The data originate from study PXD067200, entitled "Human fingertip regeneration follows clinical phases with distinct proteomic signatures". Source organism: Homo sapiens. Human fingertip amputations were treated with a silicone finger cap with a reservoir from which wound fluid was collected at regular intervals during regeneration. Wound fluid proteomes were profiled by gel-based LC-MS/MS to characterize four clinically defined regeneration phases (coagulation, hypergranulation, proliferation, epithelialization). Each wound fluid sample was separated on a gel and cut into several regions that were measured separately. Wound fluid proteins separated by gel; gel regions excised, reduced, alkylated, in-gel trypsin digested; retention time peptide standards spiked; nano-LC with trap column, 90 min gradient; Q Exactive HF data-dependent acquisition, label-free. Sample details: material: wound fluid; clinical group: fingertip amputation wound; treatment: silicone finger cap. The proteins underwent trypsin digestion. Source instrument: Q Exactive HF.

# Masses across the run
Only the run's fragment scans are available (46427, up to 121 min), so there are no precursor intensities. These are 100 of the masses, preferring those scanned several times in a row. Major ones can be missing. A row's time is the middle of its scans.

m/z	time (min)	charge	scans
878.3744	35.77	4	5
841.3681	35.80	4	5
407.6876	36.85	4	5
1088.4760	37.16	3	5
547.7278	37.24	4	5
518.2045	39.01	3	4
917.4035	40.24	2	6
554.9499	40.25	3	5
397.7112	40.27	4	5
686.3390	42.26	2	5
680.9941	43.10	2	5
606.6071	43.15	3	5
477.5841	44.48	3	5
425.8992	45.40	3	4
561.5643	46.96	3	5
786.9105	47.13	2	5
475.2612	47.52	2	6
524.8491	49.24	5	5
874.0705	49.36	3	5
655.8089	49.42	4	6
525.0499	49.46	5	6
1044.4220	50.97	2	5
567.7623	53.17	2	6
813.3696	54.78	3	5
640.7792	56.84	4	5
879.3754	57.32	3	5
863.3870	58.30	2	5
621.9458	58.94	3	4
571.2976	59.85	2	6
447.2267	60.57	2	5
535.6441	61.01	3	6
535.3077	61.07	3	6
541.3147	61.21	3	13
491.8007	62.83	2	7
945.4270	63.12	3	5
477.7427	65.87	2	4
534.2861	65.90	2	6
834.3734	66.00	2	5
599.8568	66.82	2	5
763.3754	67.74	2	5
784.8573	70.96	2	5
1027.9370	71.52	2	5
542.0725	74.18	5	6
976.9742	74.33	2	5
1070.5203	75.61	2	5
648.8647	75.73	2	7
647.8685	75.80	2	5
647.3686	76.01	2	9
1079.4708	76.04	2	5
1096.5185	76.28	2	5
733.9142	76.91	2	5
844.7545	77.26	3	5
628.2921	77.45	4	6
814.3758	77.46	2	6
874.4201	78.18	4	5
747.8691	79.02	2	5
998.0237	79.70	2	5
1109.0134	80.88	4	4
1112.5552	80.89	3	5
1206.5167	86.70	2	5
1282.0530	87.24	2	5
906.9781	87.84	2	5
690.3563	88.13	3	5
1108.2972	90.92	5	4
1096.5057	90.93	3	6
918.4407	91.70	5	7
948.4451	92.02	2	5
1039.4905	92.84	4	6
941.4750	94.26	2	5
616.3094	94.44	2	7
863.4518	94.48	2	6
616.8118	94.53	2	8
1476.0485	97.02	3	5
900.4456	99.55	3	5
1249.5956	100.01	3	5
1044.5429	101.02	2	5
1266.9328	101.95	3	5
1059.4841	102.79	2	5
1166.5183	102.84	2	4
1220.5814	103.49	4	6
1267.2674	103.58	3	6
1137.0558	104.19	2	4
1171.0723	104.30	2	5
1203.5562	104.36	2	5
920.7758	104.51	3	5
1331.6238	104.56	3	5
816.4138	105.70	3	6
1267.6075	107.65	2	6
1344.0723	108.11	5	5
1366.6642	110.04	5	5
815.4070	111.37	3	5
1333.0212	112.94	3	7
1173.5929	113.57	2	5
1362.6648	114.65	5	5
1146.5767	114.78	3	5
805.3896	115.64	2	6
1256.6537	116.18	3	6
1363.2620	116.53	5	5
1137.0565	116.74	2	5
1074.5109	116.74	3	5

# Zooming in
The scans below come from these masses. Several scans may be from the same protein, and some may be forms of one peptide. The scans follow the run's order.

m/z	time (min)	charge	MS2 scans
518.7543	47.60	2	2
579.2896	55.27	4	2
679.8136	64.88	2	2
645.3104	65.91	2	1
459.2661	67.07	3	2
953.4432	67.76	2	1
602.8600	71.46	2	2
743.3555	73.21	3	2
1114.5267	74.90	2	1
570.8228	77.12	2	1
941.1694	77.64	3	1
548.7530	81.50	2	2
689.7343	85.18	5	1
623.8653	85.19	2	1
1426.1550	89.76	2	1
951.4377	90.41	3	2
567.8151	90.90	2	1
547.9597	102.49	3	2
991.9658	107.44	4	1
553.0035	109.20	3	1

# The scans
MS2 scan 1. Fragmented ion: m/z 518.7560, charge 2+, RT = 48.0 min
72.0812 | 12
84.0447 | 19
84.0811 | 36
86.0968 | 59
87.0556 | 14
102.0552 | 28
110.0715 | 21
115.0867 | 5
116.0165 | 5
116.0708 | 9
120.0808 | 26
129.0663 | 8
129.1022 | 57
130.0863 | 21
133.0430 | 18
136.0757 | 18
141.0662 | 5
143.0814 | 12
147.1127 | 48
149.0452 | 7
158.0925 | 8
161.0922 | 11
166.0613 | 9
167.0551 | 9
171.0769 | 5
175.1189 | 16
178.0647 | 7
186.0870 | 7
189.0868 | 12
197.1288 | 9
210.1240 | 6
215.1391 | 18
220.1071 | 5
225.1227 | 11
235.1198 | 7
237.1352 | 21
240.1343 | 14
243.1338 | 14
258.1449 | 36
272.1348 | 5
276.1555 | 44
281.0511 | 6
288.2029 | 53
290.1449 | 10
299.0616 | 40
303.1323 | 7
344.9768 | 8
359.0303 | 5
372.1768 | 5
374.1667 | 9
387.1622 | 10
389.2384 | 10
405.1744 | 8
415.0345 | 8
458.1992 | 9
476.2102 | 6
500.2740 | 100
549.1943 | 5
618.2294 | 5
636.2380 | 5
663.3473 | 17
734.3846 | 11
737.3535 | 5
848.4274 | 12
Top candidate: STNAYPDLR
Reliability: 0.99
Competing matches: none found
Peak identities: 175.1189 (y1), 288.2029 (y2), 663.3473 (y5), 734.3846 (y6), 848.4274 (y7), 189.0868 (b2), 303.1323 (b3), 374.1667 (b4), 158.0925 (y1-NH3), 171.0769 (b2-H2O), 161.0922 (a2), 86.0968 (imm L/I), 87.0556 (imm N), 136.0757 (imm Y)

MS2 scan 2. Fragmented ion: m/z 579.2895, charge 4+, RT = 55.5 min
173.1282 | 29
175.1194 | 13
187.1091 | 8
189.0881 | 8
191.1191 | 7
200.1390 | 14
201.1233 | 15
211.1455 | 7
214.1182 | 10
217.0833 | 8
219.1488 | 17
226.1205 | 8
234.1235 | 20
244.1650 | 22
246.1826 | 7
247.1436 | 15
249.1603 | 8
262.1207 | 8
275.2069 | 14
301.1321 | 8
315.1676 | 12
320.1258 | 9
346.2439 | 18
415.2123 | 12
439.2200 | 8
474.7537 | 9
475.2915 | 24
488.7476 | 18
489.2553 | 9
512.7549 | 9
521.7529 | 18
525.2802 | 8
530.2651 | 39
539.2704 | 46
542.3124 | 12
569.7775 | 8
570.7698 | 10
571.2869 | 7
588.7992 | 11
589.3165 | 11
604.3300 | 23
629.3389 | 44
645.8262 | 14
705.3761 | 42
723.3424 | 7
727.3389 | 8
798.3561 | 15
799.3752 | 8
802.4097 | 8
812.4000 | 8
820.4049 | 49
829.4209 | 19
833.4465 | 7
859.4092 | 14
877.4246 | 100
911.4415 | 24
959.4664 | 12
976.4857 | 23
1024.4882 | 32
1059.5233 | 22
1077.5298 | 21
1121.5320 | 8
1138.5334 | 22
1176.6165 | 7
Top candidate: KLYHSEAFTVNFGDTEEAKK
Reliability: 0.99
Competing matches: none found
Peak identities: 275.2069 (y2), 346.2439 (y3), 475.2915 (y4), 604.3300 (y5), 705.3761 (y6), 820.4049 (y7), 877.4246 (y8), 439.2200 (y8²⁺), 1024.4882 (y9), 512.7549 (y9²⁺), 1138.5334 (y10), 569.7775 (y10²⁺), 542.3124 (b4), 629.3389 (b5), 315.1676 (b5²⁺), 829.4209 (b7), 415.2123 (b7²⁺), 976.4857 (b8), 488.7476 (b8²⁺), 1077.5298 (b9), 539.2704 (b9²⁺), 1176.6165 (b10), 588.7992 (b10²⁺), 645.8262 (b11²⁺), 723.3424 (b19³⁺), 859.4092 (y8-H2O), 525.2802 (b4-NH3), 812.4000 (b7-NH3), 959.4664 (b8-NH3), 1059.5233 (b9-H2O), 530.2651 (b9-H2O²⁺), 173.1282 (int(TV-CO)), 189.0881 (int(SE-CO)), 200.1390 (int(AK)), 201.1233 (int(TV)), 214.1182 (int(VN)), 217.0833 (int(SE)), 320.1258 (int(FGD))

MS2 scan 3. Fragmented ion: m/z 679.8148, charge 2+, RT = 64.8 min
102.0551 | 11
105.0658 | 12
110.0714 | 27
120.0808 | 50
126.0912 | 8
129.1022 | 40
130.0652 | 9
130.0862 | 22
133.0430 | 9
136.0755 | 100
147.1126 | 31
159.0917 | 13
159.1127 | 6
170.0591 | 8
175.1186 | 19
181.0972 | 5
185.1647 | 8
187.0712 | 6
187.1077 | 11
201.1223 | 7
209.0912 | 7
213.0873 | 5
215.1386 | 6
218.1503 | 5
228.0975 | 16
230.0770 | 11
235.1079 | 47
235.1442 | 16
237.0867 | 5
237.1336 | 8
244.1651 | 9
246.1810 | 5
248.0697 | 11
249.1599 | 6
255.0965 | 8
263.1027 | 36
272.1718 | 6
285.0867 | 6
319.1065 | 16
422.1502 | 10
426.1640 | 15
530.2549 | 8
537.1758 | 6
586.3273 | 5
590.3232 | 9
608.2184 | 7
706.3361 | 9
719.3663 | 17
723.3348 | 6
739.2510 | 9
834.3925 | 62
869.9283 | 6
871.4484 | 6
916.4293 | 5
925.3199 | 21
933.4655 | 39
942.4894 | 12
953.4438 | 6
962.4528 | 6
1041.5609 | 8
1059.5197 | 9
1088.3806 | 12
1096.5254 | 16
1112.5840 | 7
Top candidate: DFYVDENTTVR
Reliability: 0.99
Competing matches: none found
Peak identities: 175.1186 (y1), 590.3232 (y5), 719.3663 (y6), 834.3925 (y7), 933.4655 (y8), 1096.5254 (y9), 263.1027 (b2), 426.1640 (b3), 916.4293 (y8-NH3), 235.1079 (a2), 201.1223 (int(TV)), 102.0551 (imm E), 120.0808 (imm F), 136.0755 (imm Y)

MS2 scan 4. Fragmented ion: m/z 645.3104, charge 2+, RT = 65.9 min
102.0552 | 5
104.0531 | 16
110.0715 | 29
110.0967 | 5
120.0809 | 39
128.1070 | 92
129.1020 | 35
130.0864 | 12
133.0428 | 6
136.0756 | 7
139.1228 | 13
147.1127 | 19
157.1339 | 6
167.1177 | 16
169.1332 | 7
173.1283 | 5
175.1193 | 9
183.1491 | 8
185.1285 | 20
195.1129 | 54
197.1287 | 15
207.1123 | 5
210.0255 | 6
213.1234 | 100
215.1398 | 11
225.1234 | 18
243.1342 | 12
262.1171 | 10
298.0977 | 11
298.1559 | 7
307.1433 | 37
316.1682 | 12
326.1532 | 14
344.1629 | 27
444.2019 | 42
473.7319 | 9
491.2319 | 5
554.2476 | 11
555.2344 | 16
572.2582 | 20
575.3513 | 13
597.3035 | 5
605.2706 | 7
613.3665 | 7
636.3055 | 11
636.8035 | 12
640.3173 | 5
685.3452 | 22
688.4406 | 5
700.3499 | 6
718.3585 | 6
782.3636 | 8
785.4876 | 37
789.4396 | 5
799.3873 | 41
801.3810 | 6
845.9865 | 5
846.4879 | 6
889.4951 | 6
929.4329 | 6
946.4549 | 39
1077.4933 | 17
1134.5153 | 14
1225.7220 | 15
Top candidate: [+42.0106]-LGMFNIQHC[+57.0215]K
Reliability: 0.90
Competing matches: none found
Peak identities: 147.1127 (y1), 307.1433 (y2), 444.2019 (y3), 572.2582 (y4), 685.3452 (y5), 799.3873 (y6), 946.4549 (y7), 473.7319 (y7²⁺), 1077.4933 (y8), 1134.5153 (y9), 213.1234 (b2), 344.1629 (b3), 491.2319 (b4), 605.2706 (b5), 718.3585 (b6), 129.1020 (y1-H2O), 130.0864 (y1-NH3), 554.2476 (y4-H2O), 555.2344 (y4-NH3), 782.3636 (y6-NH3), 929.4329 (y7-NH3), 195.1129 (b2-H2O), 326.1532 (b3-H2O), 700.3499 (b6-H2O), 128.1070 (a1), 185.1285 (a2), 316.1682 (a3), 636.3055 (parent-H2O²⁺), 262.1171 (int(FN)), 298.0977 (int(HC[+57.0215])), 104.0531 (imm M), 110.0715 (imm H), 120.0809 (imm F), 133.0428 (imm C(cam)), 636.8035 (parent-H2O²⁺ isotope)

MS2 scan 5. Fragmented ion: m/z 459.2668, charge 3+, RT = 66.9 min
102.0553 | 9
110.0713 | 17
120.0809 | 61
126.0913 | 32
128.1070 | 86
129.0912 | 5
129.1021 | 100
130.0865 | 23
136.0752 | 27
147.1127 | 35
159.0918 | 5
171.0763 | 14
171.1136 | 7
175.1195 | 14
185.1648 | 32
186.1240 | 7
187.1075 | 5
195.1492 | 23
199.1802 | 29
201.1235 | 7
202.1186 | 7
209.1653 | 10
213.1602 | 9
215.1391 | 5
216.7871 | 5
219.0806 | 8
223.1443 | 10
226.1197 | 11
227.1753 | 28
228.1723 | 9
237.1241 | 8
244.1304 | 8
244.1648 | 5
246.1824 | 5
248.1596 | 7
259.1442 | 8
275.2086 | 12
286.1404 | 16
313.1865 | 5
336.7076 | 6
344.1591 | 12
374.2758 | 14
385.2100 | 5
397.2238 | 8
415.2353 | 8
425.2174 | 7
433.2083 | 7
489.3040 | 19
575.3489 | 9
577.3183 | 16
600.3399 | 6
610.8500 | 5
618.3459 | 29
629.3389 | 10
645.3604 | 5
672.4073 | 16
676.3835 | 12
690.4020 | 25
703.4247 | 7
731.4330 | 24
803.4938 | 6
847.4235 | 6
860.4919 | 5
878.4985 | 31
Top candidate: [+42.0106]-LVDKFLEDVKK
Reliability: 0.85
Competing matches: anything else 0.15
Peak identities: 147.1127 (y1), 275.2086 (y2), 374.2758 (y3), 489.3040 (y4), 618.3459 (y5), 731.4330 (y6), 878.4985 (y7), 610.8500 (y10²⁺), 645.3604 (b5), 129.1021 (y1-H2O), 130.0865 (y1-NH3), 600.3399 (y5-H2O), 860.4919 (y7-H2O), 128.1070 (a1), 227.1753 (a2), 102.0553 (imm E), 120.0809 (imm F)

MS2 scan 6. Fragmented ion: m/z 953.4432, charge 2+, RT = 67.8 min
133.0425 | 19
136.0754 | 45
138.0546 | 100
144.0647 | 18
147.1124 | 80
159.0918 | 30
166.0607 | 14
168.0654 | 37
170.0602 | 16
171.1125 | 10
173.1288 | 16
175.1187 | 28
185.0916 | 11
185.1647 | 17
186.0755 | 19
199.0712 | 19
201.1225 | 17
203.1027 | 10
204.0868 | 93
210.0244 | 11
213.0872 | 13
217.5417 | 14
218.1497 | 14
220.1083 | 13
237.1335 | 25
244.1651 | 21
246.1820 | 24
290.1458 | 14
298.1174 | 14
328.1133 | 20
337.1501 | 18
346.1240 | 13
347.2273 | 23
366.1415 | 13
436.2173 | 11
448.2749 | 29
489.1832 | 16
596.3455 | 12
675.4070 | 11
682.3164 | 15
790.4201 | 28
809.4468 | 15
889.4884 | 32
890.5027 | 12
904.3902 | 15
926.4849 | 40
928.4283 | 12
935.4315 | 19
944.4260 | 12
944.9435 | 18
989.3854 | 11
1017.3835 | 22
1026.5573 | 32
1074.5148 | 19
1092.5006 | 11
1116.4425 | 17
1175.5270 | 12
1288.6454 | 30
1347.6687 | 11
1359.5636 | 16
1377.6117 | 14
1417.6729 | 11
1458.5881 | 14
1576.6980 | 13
Top candidate: DTEE[+14.0157]EDFHVDQVTTVK
Reliability: 0.90
Competing matches: none found
Peak identities: 147.1124 (y1), 246.1820 (y2), 347.2273 (y3), 448.2749 (y4), 675.4070 (y6), 790.4201 (y7), 889.4884 (y8), 1026.5573 (y9), 1288.6454 (y11), 1417.6729 (y12), 346.1240 (b3), 489.1832 (b4), 1017.3835 (b8), 1116.4425 (b9), 1458.5881 (b12), 199.0712 (b2-H2O), 328.1133 (b3-H2O), 989.3854 (a8), 944.4260 (parent-H2O²⁺), 944.9435 (parent-NH3²⁺)

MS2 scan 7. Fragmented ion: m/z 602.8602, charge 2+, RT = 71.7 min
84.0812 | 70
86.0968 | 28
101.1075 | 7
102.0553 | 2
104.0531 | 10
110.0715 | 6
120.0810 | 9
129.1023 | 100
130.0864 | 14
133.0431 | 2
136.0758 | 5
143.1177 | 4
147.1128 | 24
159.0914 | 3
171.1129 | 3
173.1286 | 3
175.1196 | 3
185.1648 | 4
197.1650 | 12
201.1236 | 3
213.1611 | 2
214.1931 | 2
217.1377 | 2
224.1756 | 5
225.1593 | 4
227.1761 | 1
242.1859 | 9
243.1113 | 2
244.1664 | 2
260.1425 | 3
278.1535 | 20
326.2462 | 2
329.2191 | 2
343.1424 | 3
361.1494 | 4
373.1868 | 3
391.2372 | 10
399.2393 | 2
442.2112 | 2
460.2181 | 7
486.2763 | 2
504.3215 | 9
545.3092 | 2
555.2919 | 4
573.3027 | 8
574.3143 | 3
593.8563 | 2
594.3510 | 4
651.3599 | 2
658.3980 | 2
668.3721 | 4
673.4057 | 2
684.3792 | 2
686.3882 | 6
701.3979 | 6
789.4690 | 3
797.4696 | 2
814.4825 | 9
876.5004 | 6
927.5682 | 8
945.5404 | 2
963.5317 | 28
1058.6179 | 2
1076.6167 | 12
Top candidate: KLSSWVLLMK
Reliability: 0.99
Competing matches: none found
Peak identities: 147.1128 (y1), 278.1535 (y2), 391.2372 (y3), 504.3215 (y4), 789.4690 (y6), 876.5004 (y7), 963.5317 (y8), 1076.6167 (y9), 242.1859 (b2), 329.2191 (b3), 701.3979 (b6), 814.4825 (b7), 927.5682 (b8), 129.1023 (y1-H2O), 130.0864 (y1-NH3), 260.1425 (y2-H2O), 224.1756 (b2-H2O), 225.1593 (b2-NH3), 101.1075 (a1), 214.1931 (a2), 673.4057 (a6), 593.8563 (parent-H2O²⁺), 594.3510 (parent-NH3²⁺), 173.1286 (int(LS-CO)), 185.1648 (int(VL-CO)), 201.1236 (int(LS)), 213.1611 (int(VL)), 227.1761 (int(LL)), 326.2462 (int(VLL)), 343.1424 (int(SSW-H2O)), 361.1494 (int(SSW)), 373.1868 (int(SWV)), 399.2393 (int(WVL)), 460.2181 (int(SSWV)), 84.0812 (imm K-NH3), 86.0968 (imm L/I), 104.0531 (imm M), 159.0914 (imm W)

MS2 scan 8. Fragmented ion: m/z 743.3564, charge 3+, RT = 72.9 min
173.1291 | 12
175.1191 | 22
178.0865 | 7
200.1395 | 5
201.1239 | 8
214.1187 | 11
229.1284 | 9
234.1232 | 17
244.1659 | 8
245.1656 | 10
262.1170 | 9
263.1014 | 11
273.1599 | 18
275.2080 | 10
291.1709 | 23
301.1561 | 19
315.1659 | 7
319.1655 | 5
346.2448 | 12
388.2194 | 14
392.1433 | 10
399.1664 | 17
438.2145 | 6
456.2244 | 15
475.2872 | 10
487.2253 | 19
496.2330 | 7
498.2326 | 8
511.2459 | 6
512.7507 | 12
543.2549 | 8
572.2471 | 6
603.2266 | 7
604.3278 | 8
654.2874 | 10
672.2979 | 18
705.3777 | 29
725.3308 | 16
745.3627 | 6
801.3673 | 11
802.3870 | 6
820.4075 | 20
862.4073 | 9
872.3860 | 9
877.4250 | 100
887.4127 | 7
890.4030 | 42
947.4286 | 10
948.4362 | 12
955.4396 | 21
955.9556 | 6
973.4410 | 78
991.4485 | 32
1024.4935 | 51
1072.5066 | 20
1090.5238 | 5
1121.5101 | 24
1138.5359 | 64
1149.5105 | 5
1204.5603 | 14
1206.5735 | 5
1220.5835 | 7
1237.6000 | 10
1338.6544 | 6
Against scan 2, the neutral mass is about 86.08 Da lighter. Shared peaks include scan 2's y4, y5, y6, y7, y8, y9, y9²⁺ and y10. Shifted by that mass, divided by the ion's charge: scan 2's b4 to 456.2244 (b3 here), b5 to 543.2549 (b4 here), b8 to 890.4030 (b7 here), b9 to 991.4485 (b8 here), b9²⁺ to 496.2330 (b8²⁺ here).
Top candidate: [+42.0106]-LYHSEAFTVNFGDTEEAKK
Reliability: 0.85
Competing matches: anything else 0.15
Peak identities: 275.2080 (y2), 346.2448 (y3), 475.2872 (y4), 604.3278 (y5), 705.3777 (y6), 820.4075 (y7), 877.4250 (y8), 1024.4935 (y9), 512.7507 (y9²⁺), 1138.5359 (y10), 1237.6000 (y11), 1338.6544 (y12), 955.4396 (y17²⁺), 319.1655 (b2), 456.2244 (b3), 543.2549 (b4), 672.2979 (b5), 890.4030 (b7), 991.4485 (b8), 496.2330 (b8²⁺), 1090.5238 (b9), 1204.5603 (b10), 802.3870 (y7-H2O), 1121.5101 (y10-NH3), 1220.5835 (y11-NH3), 301.1561 (b2-H2O), 438.2145 (b3-H2O), 654.2874 (b5-H2O), 725.3308 (b6-H2O), 872.3860 (b7-H2O), 973.4410 (b8-H2O), 487.2253 (b8-H2O²⁺), 1072.5066 (b9-H2O), 291.1709 (a2), 862.4073 (a7), 173.1291 (int(TV-CO)), 200.1395 (int(AK)), 201.1239 (int(TV)), 214.1187 (int(VN)), 234.1232 (int(NF-CO)), 262.1170 (int(NF)), 315.1659 (int(TVN))

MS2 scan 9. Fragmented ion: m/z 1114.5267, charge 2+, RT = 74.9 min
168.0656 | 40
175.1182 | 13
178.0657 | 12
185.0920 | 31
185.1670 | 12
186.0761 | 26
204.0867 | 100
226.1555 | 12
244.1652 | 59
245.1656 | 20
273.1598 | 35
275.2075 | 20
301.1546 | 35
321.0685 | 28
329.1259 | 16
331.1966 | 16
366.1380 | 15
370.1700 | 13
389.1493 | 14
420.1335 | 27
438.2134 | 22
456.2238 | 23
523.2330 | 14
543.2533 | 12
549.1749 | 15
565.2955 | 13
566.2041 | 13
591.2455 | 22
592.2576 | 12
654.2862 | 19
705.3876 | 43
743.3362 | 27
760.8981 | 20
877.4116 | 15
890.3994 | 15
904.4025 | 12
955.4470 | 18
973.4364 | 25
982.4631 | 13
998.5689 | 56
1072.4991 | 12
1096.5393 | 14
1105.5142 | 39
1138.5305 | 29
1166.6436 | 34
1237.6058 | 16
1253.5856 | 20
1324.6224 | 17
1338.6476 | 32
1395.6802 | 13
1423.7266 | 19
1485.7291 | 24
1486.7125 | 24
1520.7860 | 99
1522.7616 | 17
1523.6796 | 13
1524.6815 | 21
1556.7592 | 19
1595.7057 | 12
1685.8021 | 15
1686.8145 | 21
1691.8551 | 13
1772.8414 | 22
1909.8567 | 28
Same neutral mass as scan 8, at another charge, but 2 min later. Shared peaks include scan 8's b7, y2, y6, y8, y10, y11, y12 and y17²⁺.
Top candidate: [+42.0106]-LYHSEAFTVNFGDTEEAKK
Reliability: 0.75
Competing matches: anything else 0.25
Peak identities: 275.2075 (y2), 705.3876 (y6), 877.4116 (y8), 1138.5305 (y10), 1237.6058 (y11), 1338.6476 (y12), 1485.7291 (y13), 1556.7592 (y14), 1685.8021 (y15), 1772.8414 (y16), 1909.8567 (y17), 955.4470 (y17²⁺), 456.2238 (b3), 543.2533 (b4), 743.3362 (b6), 890.3994 (b7), 1523.6796 (b13), 301.1546 (b2-H2O), 438.2134 (b3-H2O), 654.2862 (b5-H2O), 973.4364 (b8-H2O), 1072.4991 (b9-H2O), 1105.5142 (parent-H2O²⁺), 1524.6815 (b13 isotope), 1686.8145 (y15 isotope)

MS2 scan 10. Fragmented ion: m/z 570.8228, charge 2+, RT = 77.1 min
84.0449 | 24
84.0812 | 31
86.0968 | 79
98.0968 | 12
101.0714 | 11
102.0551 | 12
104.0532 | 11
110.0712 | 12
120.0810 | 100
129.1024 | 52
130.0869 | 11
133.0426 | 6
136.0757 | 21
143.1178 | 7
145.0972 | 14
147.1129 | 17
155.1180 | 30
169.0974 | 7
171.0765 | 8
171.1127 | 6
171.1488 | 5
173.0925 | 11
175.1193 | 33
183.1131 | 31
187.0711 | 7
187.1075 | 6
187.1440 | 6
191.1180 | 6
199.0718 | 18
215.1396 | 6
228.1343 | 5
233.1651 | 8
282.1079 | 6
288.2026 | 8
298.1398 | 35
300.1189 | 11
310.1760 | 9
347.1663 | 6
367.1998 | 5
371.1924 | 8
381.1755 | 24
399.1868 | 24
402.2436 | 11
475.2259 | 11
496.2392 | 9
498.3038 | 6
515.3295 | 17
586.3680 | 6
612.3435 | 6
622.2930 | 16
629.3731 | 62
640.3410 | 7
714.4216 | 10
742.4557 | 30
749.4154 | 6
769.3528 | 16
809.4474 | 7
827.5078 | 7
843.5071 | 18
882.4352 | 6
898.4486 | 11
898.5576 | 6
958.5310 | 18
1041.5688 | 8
Top candidate: [+26.0157]-VGDTLNLNLR
Reliability: 0.80
Competing matches: anything else 0.20
Peak identities: 175.1193 (y1), 288.2026 (y2), 402.2436 (y3), 515.3295 (y4), 629.3731 (y5), 742.4557 (y6), 843.5071 (y7), 958.5310 (y8), 183.1131 (b2), 298.1398 (b3), 399.1868 (b4), 498.3038 (y4-NH3), 612.3435 (y5-NH3), 381.1755 (b4-H2O), 98.0968 (a1), 155.1180 (a2), 371.1924 (a4), 187.1440 (int(TL-CO)), 215.1396 (int(TL)), 228.1343 (int(LN)), 86.0968 (imm L/I)

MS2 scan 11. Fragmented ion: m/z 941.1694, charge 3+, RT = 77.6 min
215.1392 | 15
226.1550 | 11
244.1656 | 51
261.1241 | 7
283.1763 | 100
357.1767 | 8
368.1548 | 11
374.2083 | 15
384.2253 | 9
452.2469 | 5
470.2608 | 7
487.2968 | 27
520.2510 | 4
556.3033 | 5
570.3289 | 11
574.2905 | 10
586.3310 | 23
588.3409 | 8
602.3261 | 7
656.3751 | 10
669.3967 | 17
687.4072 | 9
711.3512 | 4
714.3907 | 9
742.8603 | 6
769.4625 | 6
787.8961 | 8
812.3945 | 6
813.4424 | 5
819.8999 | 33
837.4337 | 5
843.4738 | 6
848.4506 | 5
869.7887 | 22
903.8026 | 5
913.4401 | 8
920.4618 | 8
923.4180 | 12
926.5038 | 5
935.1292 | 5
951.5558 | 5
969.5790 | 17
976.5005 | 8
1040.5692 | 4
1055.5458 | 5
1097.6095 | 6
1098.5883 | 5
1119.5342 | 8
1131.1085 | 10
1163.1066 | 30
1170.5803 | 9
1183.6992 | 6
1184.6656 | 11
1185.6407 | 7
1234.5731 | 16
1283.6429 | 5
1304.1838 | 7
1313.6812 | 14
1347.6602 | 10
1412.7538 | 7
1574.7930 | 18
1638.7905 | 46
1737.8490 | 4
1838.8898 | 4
Top candidate: ITPGKPYILTVPGHLDEM[+15.9949]QLDIQAR
Reliability: 0.99
Competing matches: none found
Peak identities: 374.2083 (y3), 487.2968 (y4), 602.3261 (y5), 843.4738 (y7), 1119.5342 (y9), 1234.5731 (y10), 1347.6602 (y11), 742.8603 (y12²⁺), 1638.7905 (y14), 819.8999 (y14²⁺), 1737.8490 (y15), 1838.8898 (y16), 976.5005 (y17²⁺), 1163.1066 (y20²⁺), 1304.1838 (y23²⁺), 869.7887 (y23³⁺), 215.1392 (b2), 1183.6992 (b11), 669.3967 (b13²⁺), 926.5038 (y8-CH4SO), 1055.5458 (y9-CH4SO), 1170.5803 (y10-CH4SO), 1574.7930 (y14-CH4SO), 787.8961 (y14-CH4SO²⁺), 283.1763 (int(PGK)), 357.1767 (int(QLD)), 384.2253 (int(TPGK)), 470.2608 (int(QLDI)), 520.2510 (int(PGHLD)), 588.3409 (int(PYILT)), 656.3751 (int(PGKPYI)), 687.4072 (int(PYILTV))

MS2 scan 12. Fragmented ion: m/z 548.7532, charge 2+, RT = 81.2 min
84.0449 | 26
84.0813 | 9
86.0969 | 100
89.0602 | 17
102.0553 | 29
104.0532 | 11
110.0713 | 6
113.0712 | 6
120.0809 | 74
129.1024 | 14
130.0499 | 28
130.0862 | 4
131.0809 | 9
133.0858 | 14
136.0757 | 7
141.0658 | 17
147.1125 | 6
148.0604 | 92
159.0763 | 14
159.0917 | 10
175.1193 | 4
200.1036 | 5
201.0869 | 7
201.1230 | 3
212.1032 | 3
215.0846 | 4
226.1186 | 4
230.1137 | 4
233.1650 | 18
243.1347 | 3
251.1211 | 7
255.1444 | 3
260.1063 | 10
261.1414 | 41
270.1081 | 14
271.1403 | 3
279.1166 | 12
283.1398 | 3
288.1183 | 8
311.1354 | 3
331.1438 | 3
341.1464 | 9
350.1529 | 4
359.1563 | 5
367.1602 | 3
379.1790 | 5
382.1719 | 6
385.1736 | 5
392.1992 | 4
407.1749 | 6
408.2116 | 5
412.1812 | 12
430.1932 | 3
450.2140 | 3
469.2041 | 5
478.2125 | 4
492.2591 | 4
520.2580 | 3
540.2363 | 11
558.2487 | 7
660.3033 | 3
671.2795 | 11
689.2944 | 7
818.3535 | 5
Top candidate: GTEAAGAMFLE
Reliability: 0.99
Competing matches: none found
Peak identities: 148.0604 (y1), 261.1414 (y2), 408.2116 (y3), 159.0763 (b2), 288.1183 (b3), 359.1563 (b4), 430.1932 (b5), 558.2487 (b7), 689.2944 (b8), 130.0499 (y1-H2O), 243.1347 (y2-H2O), 141.0658 (b2-H2O), 270.1081 (b3-H2O), 341.1464 (b4-H2O), 412.1812 (b5-H2O), 469.2041 (b6-H2O), 671.2795 (b8-H2O), 818.3535 (b9-H2O), 131.0809 (a2), 540.2363 (parent-NH3²⁺), 200.1036 (int(AAG)), 201.0869 (int(EA)), 251.1211 (int(MF-CO)), 260.1063 (int(GAM)), 271.1403 (int(AAGA)), 279.1166 (int(MF)), 331.1438 (int(AGAM)), 350.1529 (int(AMF)), 392.1992 (int(MFL)), 407.1749 (int(GAMF)), 84.0449 (imm E-H2O), 86.0969 (imm L/I), 102.0553 (imm E), 104.0532 (imm M), 120.0809 (imm F)

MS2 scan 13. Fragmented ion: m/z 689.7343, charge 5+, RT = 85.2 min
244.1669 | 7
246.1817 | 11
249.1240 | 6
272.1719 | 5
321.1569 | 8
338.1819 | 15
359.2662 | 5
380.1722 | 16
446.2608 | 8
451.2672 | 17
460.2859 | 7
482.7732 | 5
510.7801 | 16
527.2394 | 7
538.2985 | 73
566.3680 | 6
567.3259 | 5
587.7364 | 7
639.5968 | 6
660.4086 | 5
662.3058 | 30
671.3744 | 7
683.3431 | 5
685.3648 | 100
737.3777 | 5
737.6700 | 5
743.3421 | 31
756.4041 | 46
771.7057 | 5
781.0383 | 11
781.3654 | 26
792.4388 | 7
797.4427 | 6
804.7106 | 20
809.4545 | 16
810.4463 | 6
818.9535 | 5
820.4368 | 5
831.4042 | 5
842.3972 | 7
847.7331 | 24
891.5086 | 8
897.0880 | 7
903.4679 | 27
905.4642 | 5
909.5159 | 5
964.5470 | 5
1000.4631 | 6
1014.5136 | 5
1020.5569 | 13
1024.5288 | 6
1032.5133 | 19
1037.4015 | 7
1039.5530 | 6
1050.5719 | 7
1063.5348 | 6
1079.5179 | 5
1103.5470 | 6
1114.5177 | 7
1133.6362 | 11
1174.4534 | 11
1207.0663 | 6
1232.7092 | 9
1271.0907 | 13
Top candidate: TDTSHHDQDHPTFNK[+42.0106]ITPNLAEFAFSLYR
Reliability: 0.35
Competing matches: anything else 0.65
Peak identities: 338.1819 (y2), 451.2672 (y3), 538.2985 (y4), 685.3648 (y5), 756.4041 (y6), 903.4679 (y7), 1032.5133 (y8), 1103.5470 (y9), 1037.4015 (b9), 1174.4534 (b10), 587.7364 (b10²⁺), 781.3654 (b20³⁺), 1207.0663 (b21²⁺), 897.0880 (b23³⁺), 321.1569 (y2-NH3), 1014.5136 (y8-H2O), 1000.4631 (b17-H2O²⁺), 249.1240 (int(TF))

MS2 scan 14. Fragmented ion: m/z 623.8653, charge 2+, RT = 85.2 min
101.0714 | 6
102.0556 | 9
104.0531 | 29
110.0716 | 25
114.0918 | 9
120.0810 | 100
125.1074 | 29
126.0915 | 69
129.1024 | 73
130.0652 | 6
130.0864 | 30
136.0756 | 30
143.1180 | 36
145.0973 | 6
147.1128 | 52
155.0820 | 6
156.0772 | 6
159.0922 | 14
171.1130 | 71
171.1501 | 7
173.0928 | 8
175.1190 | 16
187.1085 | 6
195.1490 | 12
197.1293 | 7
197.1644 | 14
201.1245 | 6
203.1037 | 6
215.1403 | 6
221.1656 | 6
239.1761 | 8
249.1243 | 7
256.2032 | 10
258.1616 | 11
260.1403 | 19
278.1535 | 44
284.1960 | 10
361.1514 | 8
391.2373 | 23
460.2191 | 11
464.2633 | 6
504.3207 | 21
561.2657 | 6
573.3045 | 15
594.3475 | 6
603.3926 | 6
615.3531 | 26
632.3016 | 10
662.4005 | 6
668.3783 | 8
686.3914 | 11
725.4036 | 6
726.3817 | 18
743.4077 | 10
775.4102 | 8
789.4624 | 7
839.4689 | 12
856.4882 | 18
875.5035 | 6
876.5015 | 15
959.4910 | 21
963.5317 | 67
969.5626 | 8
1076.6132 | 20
Against scan 7, the neutral mass is about 42.01 Da heavier. The peaks in common include scan 7's y1, y2, y3, y4, y6, y7, y8 and y9. Moved by the same mass: that scan's b2 to 284.1960, b6 to 743.4077, b7 to 856.4882, b8 to 969.5626.
Top candidate: [+42.0106]-KLSSWVLLMK
Reliability: 0.90
Competing matches: none found
Peak identities: 147.1128 (y1), 278.1535 (y2), 391.2373 (y3), 504.3207 (y4), 603.3926 (y5), 789.4624 (y6), 876.5015 (y7), 963.5317 (y8), 1076.6132 (y9), 171.1130 (b1), 284.1960 (b2), 743.4077 (b6), 856.4882 (b7), 969.5626 (b8), 129.1024 (y1-H2O), 130.0864 (y1-NH3), 260.1403 (y2-H2O), 725.4036 (b6-H2O), 726.3817 (b6-NH3), 839.4689 (b7-NH3), 143.1180 (a1), 256.2032 (a2), 615.3531 (parent-NH3²⁺), 201.1245 (int(LS)), 361.1514 (int(SSW)), 460.2191 (int(SSWV)), 104.0531 (imm M), 159.0922 (imm W)

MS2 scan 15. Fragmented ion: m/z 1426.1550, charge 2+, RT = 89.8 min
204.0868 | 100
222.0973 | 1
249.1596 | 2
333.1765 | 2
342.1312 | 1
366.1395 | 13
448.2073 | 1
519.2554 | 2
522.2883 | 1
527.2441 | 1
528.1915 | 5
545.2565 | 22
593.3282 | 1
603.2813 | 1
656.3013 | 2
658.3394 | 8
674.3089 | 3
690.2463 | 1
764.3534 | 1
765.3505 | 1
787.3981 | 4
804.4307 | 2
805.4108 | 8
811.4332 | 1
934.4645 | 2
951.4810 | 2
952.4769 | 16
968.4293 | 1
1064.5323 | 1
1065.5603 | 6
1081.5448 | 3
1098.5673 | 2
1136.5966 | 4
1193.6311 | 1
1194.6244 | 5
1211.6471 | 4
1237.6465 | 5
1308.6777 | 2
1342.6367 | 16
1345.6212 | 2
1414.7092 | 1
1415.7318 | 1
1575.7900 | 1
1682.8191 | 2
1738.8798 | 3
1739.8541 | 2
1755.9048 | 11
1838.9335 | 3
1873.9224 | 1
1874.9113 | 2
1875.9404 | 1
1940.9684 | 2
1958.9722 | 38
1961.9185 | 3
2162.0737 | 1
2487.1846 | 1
Top candidate: YLGN[+1095.3966]ATAIFFLPDEGK
Reliability: 0.90
Competing matches: none found
Peak identities: 333.1765 (y3), 448.2073 (y4), 545.2565 (y5), 658.3394 (y6), 805.4108 (y7), 952.4769 (y8), 1065.5603 (y9), 1136.5966 (y10), 1237.6465 (y11), 519.2554 (b5), 804.4307 (b8), 1098.5673 (b10), 1211.6471 (b11), 527.2441 (y5-H2O), 603.2813 (b6-NH3), 674.3089 (b7-NH3), 787.3981 (b8-NH3), 934.4645 (b9-NH3), 1193.6311 (b11-H2O), 1194.6244 (b11-NH3), 249.1596 (a2), 204.0868 (HexNAc), 366.1395 (HexHexNAc), 528.1915 (Hex2HexNAc), 1755.9048 (Y0), 1958.9722 (Y1), 342.1312 (int(PDE))

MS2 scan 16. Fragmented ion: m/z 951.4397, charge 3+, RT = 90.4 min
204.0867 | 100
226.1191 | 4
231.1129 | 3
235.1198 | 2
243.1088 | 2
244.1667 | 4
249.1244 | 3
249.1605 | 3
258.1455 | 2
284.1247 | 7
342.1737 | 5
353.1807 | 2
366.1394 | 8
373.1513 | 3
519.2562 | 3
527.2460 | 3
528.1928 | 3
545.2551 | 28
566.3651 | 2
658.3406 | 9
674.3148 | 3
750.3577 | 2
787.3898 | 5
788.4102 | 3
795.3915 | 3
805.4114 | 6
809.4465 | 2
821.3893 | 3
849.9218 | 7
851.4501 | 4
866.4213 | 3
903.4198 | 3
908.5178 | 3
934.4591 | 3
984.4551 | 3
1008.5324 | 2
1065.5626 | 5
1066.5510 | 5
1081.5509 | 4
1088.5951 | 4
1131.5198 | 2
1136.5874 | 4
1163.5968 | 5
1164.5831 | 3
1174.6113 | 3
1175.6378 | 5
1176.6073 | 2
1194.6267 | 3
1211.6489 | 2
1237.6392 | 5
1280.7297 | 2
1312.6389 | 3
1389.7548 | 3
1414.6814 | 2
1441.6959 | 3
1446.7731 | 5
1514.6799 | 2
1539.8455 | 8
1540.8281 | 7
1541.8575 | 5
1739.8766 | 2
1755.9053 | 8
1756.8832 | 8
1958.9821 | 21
Top candidate: YLGN[+1095.3966]ATAIFFLPDEGK isolated at M+1
Reliability: 0.90
Competing matches: none found
Peak identities: 545.2551 (y5), 658.3406 (y6), 805.4114 (y7), 1065.5626 (y9), 1136.5874 (y10), 1237.6392 (y11), 519.2562 (b5), 1211.6489 (b11), 527.2460 (y5-H2O), 788.4102 (y15-NH3²⁺), 674.3148 (b7-NH3), 787.3898 (b8-NH3), 934.4591 (b9-NH3), 1081.5509 (b10-NH3), 1194.6267 (b11-NH3), 249.1605 (a2), 204.0867 (HexNAc), 366.1394 (HexHexNAc), 528.1928 (Hex2HexNAc), 1755.9053 (Y0), 1958.9821 (Y1), 243.1088 (int(GNA))

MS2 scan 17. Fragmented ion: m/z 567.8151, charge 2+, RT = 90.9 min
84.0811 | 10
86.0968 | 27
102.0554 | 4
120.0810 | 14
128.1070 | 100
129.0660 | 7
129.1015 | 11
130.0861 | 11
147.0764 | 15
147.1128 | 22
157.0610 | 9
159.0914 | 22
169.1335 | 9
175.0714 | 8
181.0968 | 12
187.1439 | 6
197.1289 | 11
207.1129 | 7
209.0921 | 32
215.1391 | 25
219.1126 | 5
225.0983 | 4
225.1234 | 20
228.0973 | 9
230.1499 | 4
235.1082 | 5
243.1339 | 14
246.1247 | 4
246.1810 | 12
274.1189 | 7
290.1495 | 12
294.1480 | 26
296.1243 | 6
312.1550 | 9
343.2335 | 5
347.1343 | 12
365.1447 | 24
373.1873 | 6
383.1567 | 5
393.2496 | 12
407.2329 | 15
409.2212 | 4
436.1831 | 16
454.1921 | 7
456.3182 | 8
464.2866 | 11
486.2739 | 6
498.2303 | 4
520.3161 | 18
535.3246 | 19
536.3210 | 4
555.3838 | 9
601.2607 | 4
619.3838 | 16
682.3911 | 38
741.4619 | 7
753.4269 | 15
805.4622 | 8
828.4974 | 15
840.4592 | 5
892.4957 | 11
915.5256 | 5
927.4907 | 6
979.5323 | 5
Top candidate: [+42.0106]-LSSWVLLM[+15.9949]K
Reliability: 0.90
Competing matches: none found
Peak identities: 147.1128 (y1), 294.1480 (y2), 407.2329 (y3), 520.3161 (y4), 619.3838 (y5), 805.4622 (y6), 892.4957 (y7), 979.5323 (y8), 243.1339 (b2), 129.1015 (y1-H2O), 130.0861 (y1-NH3), 230.1499 (y2-CH4SO), 343.2335 (y3-CH4SO), 456.3182 (y4-CH4SO), 555.3838 (y5-CH4SO), 741.4619 (y6-CH4SO), 828.4974 (y7-CH4SO), 915.5256 (y8-CH4SO), 225.1234 (b2-H2O), 312.1550 (b3-H2O), 498.2303 (b4-H2O), 128.1070 (a1), 215.1391 (a2), 147.0764 (int(SS-CO)), 157.0610 (int(SS-H2O)), 175.0714 (int(SS)), 246.1247 (int(SW-CO)), 274.1189 (int(SW)), 373.1873 (int(SWV)), 486.2739 (int(SWVL)), 84.0811 (imm K-NH3), 86.0968 (imm L/I), 159.0914 (imm W)

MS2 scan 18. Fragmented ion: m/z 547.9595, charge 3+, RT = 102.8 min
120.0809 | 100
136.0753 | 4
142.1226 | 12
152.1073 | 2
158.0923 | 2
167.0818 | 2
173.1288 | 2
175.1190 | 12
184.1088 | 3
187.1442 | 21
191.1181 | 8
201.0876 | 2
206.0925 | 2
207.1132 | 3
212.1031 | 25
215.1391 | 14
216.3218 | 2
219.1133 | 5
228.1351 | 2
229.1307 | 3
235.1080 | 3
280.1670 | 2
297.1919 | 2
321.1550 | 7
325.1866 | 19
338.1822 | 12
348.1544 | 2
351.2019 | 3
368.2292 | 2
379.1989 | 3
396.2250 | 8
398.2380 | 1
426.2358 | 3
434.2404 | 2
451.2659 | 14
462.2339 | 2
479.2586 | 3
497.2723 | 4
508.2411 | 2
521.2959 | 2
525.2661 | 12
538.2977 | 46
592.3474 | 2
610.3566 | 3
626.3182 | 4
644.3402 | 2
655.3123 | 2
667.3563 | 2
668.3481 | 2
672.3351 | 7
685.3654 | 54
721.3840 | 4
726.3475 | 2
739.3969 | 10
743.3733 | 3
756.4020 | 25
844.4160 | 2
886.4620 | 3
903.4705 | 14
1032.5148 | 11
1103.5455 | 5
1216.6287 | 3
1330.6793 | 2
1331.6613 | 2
Top candidate: ITPNLAEFAFSLYR
Reliability: 0.99
Competing matches: none found
Peak identities: 175.1190 (y1), 338.1822 (y2), 451.2659 (y3), 538.2977 (y4), 685.3654 (y5), 756.4020 (y6), 903.4705 (y7), 1032.5148 (y8), 1103.5455 (y9), 1216.6287 (y10), 1330.6793 (y11), 215.1391 (b2), 426.2358 (b4), 610.3566 (b6), 739.3969 (b7), 886.4620 (b8), 158.0923 (y1-NH3), 321.1550 (y2-NH3), 434.2404 (y3-NH3), 667.3563 (y5-H2O), 592.3474 (b6-H2O), 721.3840 (b7-H2O), 187.1442 (a2), 398.2380 (a4), 184.1088 (int(PN-CO)), 191.1181 (int(FA-CO)), 201.0876 (int(AE)), 207.1132 (int(FS-CO)), 212.1031 (int(PN)), 219.1133 (int(FA)), 228.1351 (int(NL)), 235.1080 (int(FS)), 325.1866 (int(PNL)), 348.1544 (int(AEF)), 396.2250 (int(PNLA)), 525.2661 (int(PNLAE)), 672.3351 (int(PNLAEF)), 120.0809 (imm F), 136.0753 (imm Y)

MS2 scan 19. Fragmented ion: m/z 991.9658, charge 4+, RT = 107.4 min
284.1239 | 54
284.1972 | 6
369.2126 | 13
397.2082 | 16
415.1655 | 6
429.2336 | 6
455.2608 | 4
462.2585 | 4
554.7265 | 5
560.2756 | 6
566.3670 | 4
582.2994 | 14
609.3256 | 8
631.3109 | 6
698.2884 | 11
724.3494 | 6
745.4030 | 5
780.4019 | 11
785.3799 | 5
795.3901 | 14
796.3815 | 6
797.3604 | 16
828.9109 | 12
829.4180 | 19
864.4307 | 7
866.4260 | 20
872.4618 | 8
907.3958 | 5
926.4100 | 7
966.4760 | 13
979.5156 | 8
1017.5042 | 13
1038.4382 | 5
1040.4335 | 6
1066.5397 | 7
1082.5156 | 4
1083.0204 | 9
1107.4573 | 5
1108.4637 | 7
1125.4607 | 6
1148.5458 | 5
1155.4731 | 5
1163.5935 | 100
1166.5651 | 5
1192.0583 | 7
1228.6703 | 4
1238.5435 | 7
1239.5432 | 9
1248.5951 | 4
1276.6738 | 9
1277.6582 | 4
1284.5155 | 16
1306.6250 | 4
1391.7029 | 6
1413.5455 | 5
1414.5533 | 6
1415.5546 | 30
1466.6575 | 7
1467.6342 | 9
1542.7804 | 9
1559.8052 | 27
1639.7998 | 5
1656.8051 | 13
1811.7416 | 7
Top candidate: no reliable match

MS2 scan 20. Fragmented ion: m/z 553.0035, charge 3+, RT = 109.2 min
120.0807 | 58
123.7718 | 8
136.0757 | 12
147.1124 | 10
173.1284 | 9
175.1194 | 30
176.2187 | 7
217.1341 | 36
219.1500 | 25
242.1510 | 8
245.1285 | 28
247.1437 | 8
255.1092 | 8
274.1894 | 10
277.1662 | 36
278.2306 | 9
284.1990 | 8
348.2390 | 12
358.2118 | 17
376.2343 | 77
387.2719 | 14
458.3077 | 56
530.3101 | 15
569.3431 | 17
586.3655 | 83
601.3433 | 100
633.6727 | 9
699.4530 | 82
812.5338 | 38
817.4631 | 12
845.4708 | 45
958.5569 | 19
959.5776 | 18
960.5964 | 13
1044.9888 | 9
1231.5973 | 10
Top candidate: [+26.0157]-HLVPGAPFLLQALVR
Reliability: 0.80
Competing matches: anything else 0.20
Peak identities: 175.1194 (y1), 274.1894 (y2), 387.2719 (y3), 458.3077 (y4), 586.3655 (y5), 699.4530 (y6), 812.5338 (y7), 277.1662 (b2), 376.2343 (b3), 530.3101 (b5), 601.3433 (b6), 845.4708 (b8), 958.5569 (b9), 569.3431 (y5-NH3), 348.2390 (a3), 217.1341 (int(PF-CO)), 242.1510 (int(LQ)), 245.1285 (int(PF)), 284.1990 (int(ALV)), 358.2118 (int(PFL)), 120.0807 (imm F)

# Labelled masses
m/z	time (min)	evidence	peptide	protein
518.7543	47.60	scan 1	STNAYPDLR	PROS1
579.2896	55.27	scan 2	KLYHSEAFTVNFGDTEEAKK	SERPINA1
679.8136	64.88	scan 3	DFYVDENTTVR	SERPINA4
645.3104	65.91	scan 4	[+42.0106]-LGMFNIQHC[+57.0215]K	SERPINA1
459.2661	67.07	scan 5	[+42.0106]-LVDKFLEDVKK	SERPINA1
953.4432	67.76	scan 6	DTEE[+14.0157]EDFHVDQVTTVK	SERPINA1
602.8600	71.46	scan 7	KLSSWVLLMK	SERPINA1
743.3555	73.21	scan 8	[+42.0106]-LYHSEAFTVNFGDTEEAKK	SERPINA1
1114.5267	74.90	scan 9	[+42.0106]-LYHSEAFTVNFGDTEEAKK (uncertain)	SERPINA1, if the peptide is right
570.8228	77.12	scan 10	[+26.0157]-VGDTLNLNLR (uncertain)	C4A (or a close relative), if the peptide is right
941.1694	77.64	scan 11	ITPGKPYILTVPGHLDEM[+15.9949]QLDIQAR	C4A (or a close relative)
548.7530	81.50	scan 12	GTEAAGAMFLE	SERPINA1
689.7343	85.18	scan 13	TDTSHHDQDHPTFNK[+42.0106]ITPNLAEFAFSLYR (only a guess)	SERPINA1, if the peptide is right
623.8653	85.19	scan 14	[+42.0106]-KLSSWVLLMK	SERPINA1
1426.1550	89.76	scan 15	YLGN[+1095.3966]ATAIFFLPDEGK	SERPINA1
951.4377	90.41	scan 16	YLGN[+1095.3966]ATAIFFLPDEGK isolated at M+1	SERPINA1
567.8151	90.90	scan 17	[+42.0106]-LSSWVLLM[+15.9949]K	SERPINA1
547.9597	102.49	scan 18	ITPNLAEFAFSLYR	SERPINA1
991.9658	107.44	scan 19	not assigned	-
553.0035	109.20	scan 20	[+26.0157]-HLVPGAPFLLQALVR (uncertain)	C4A (or a close relative), if the peptide is right

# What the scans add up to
- Scans 2, 4, 5, 6, 7, 8, 12, 14, 15, 16, 17 and 18: 10 peptides of Alpha-1-antitrypsin (SERPINA1, P01009). These scans cover residues 50-63, 150-179, 226-241, 248-283 and 368-378 of its 418 residues. Scans 9 and 13 may belong here too.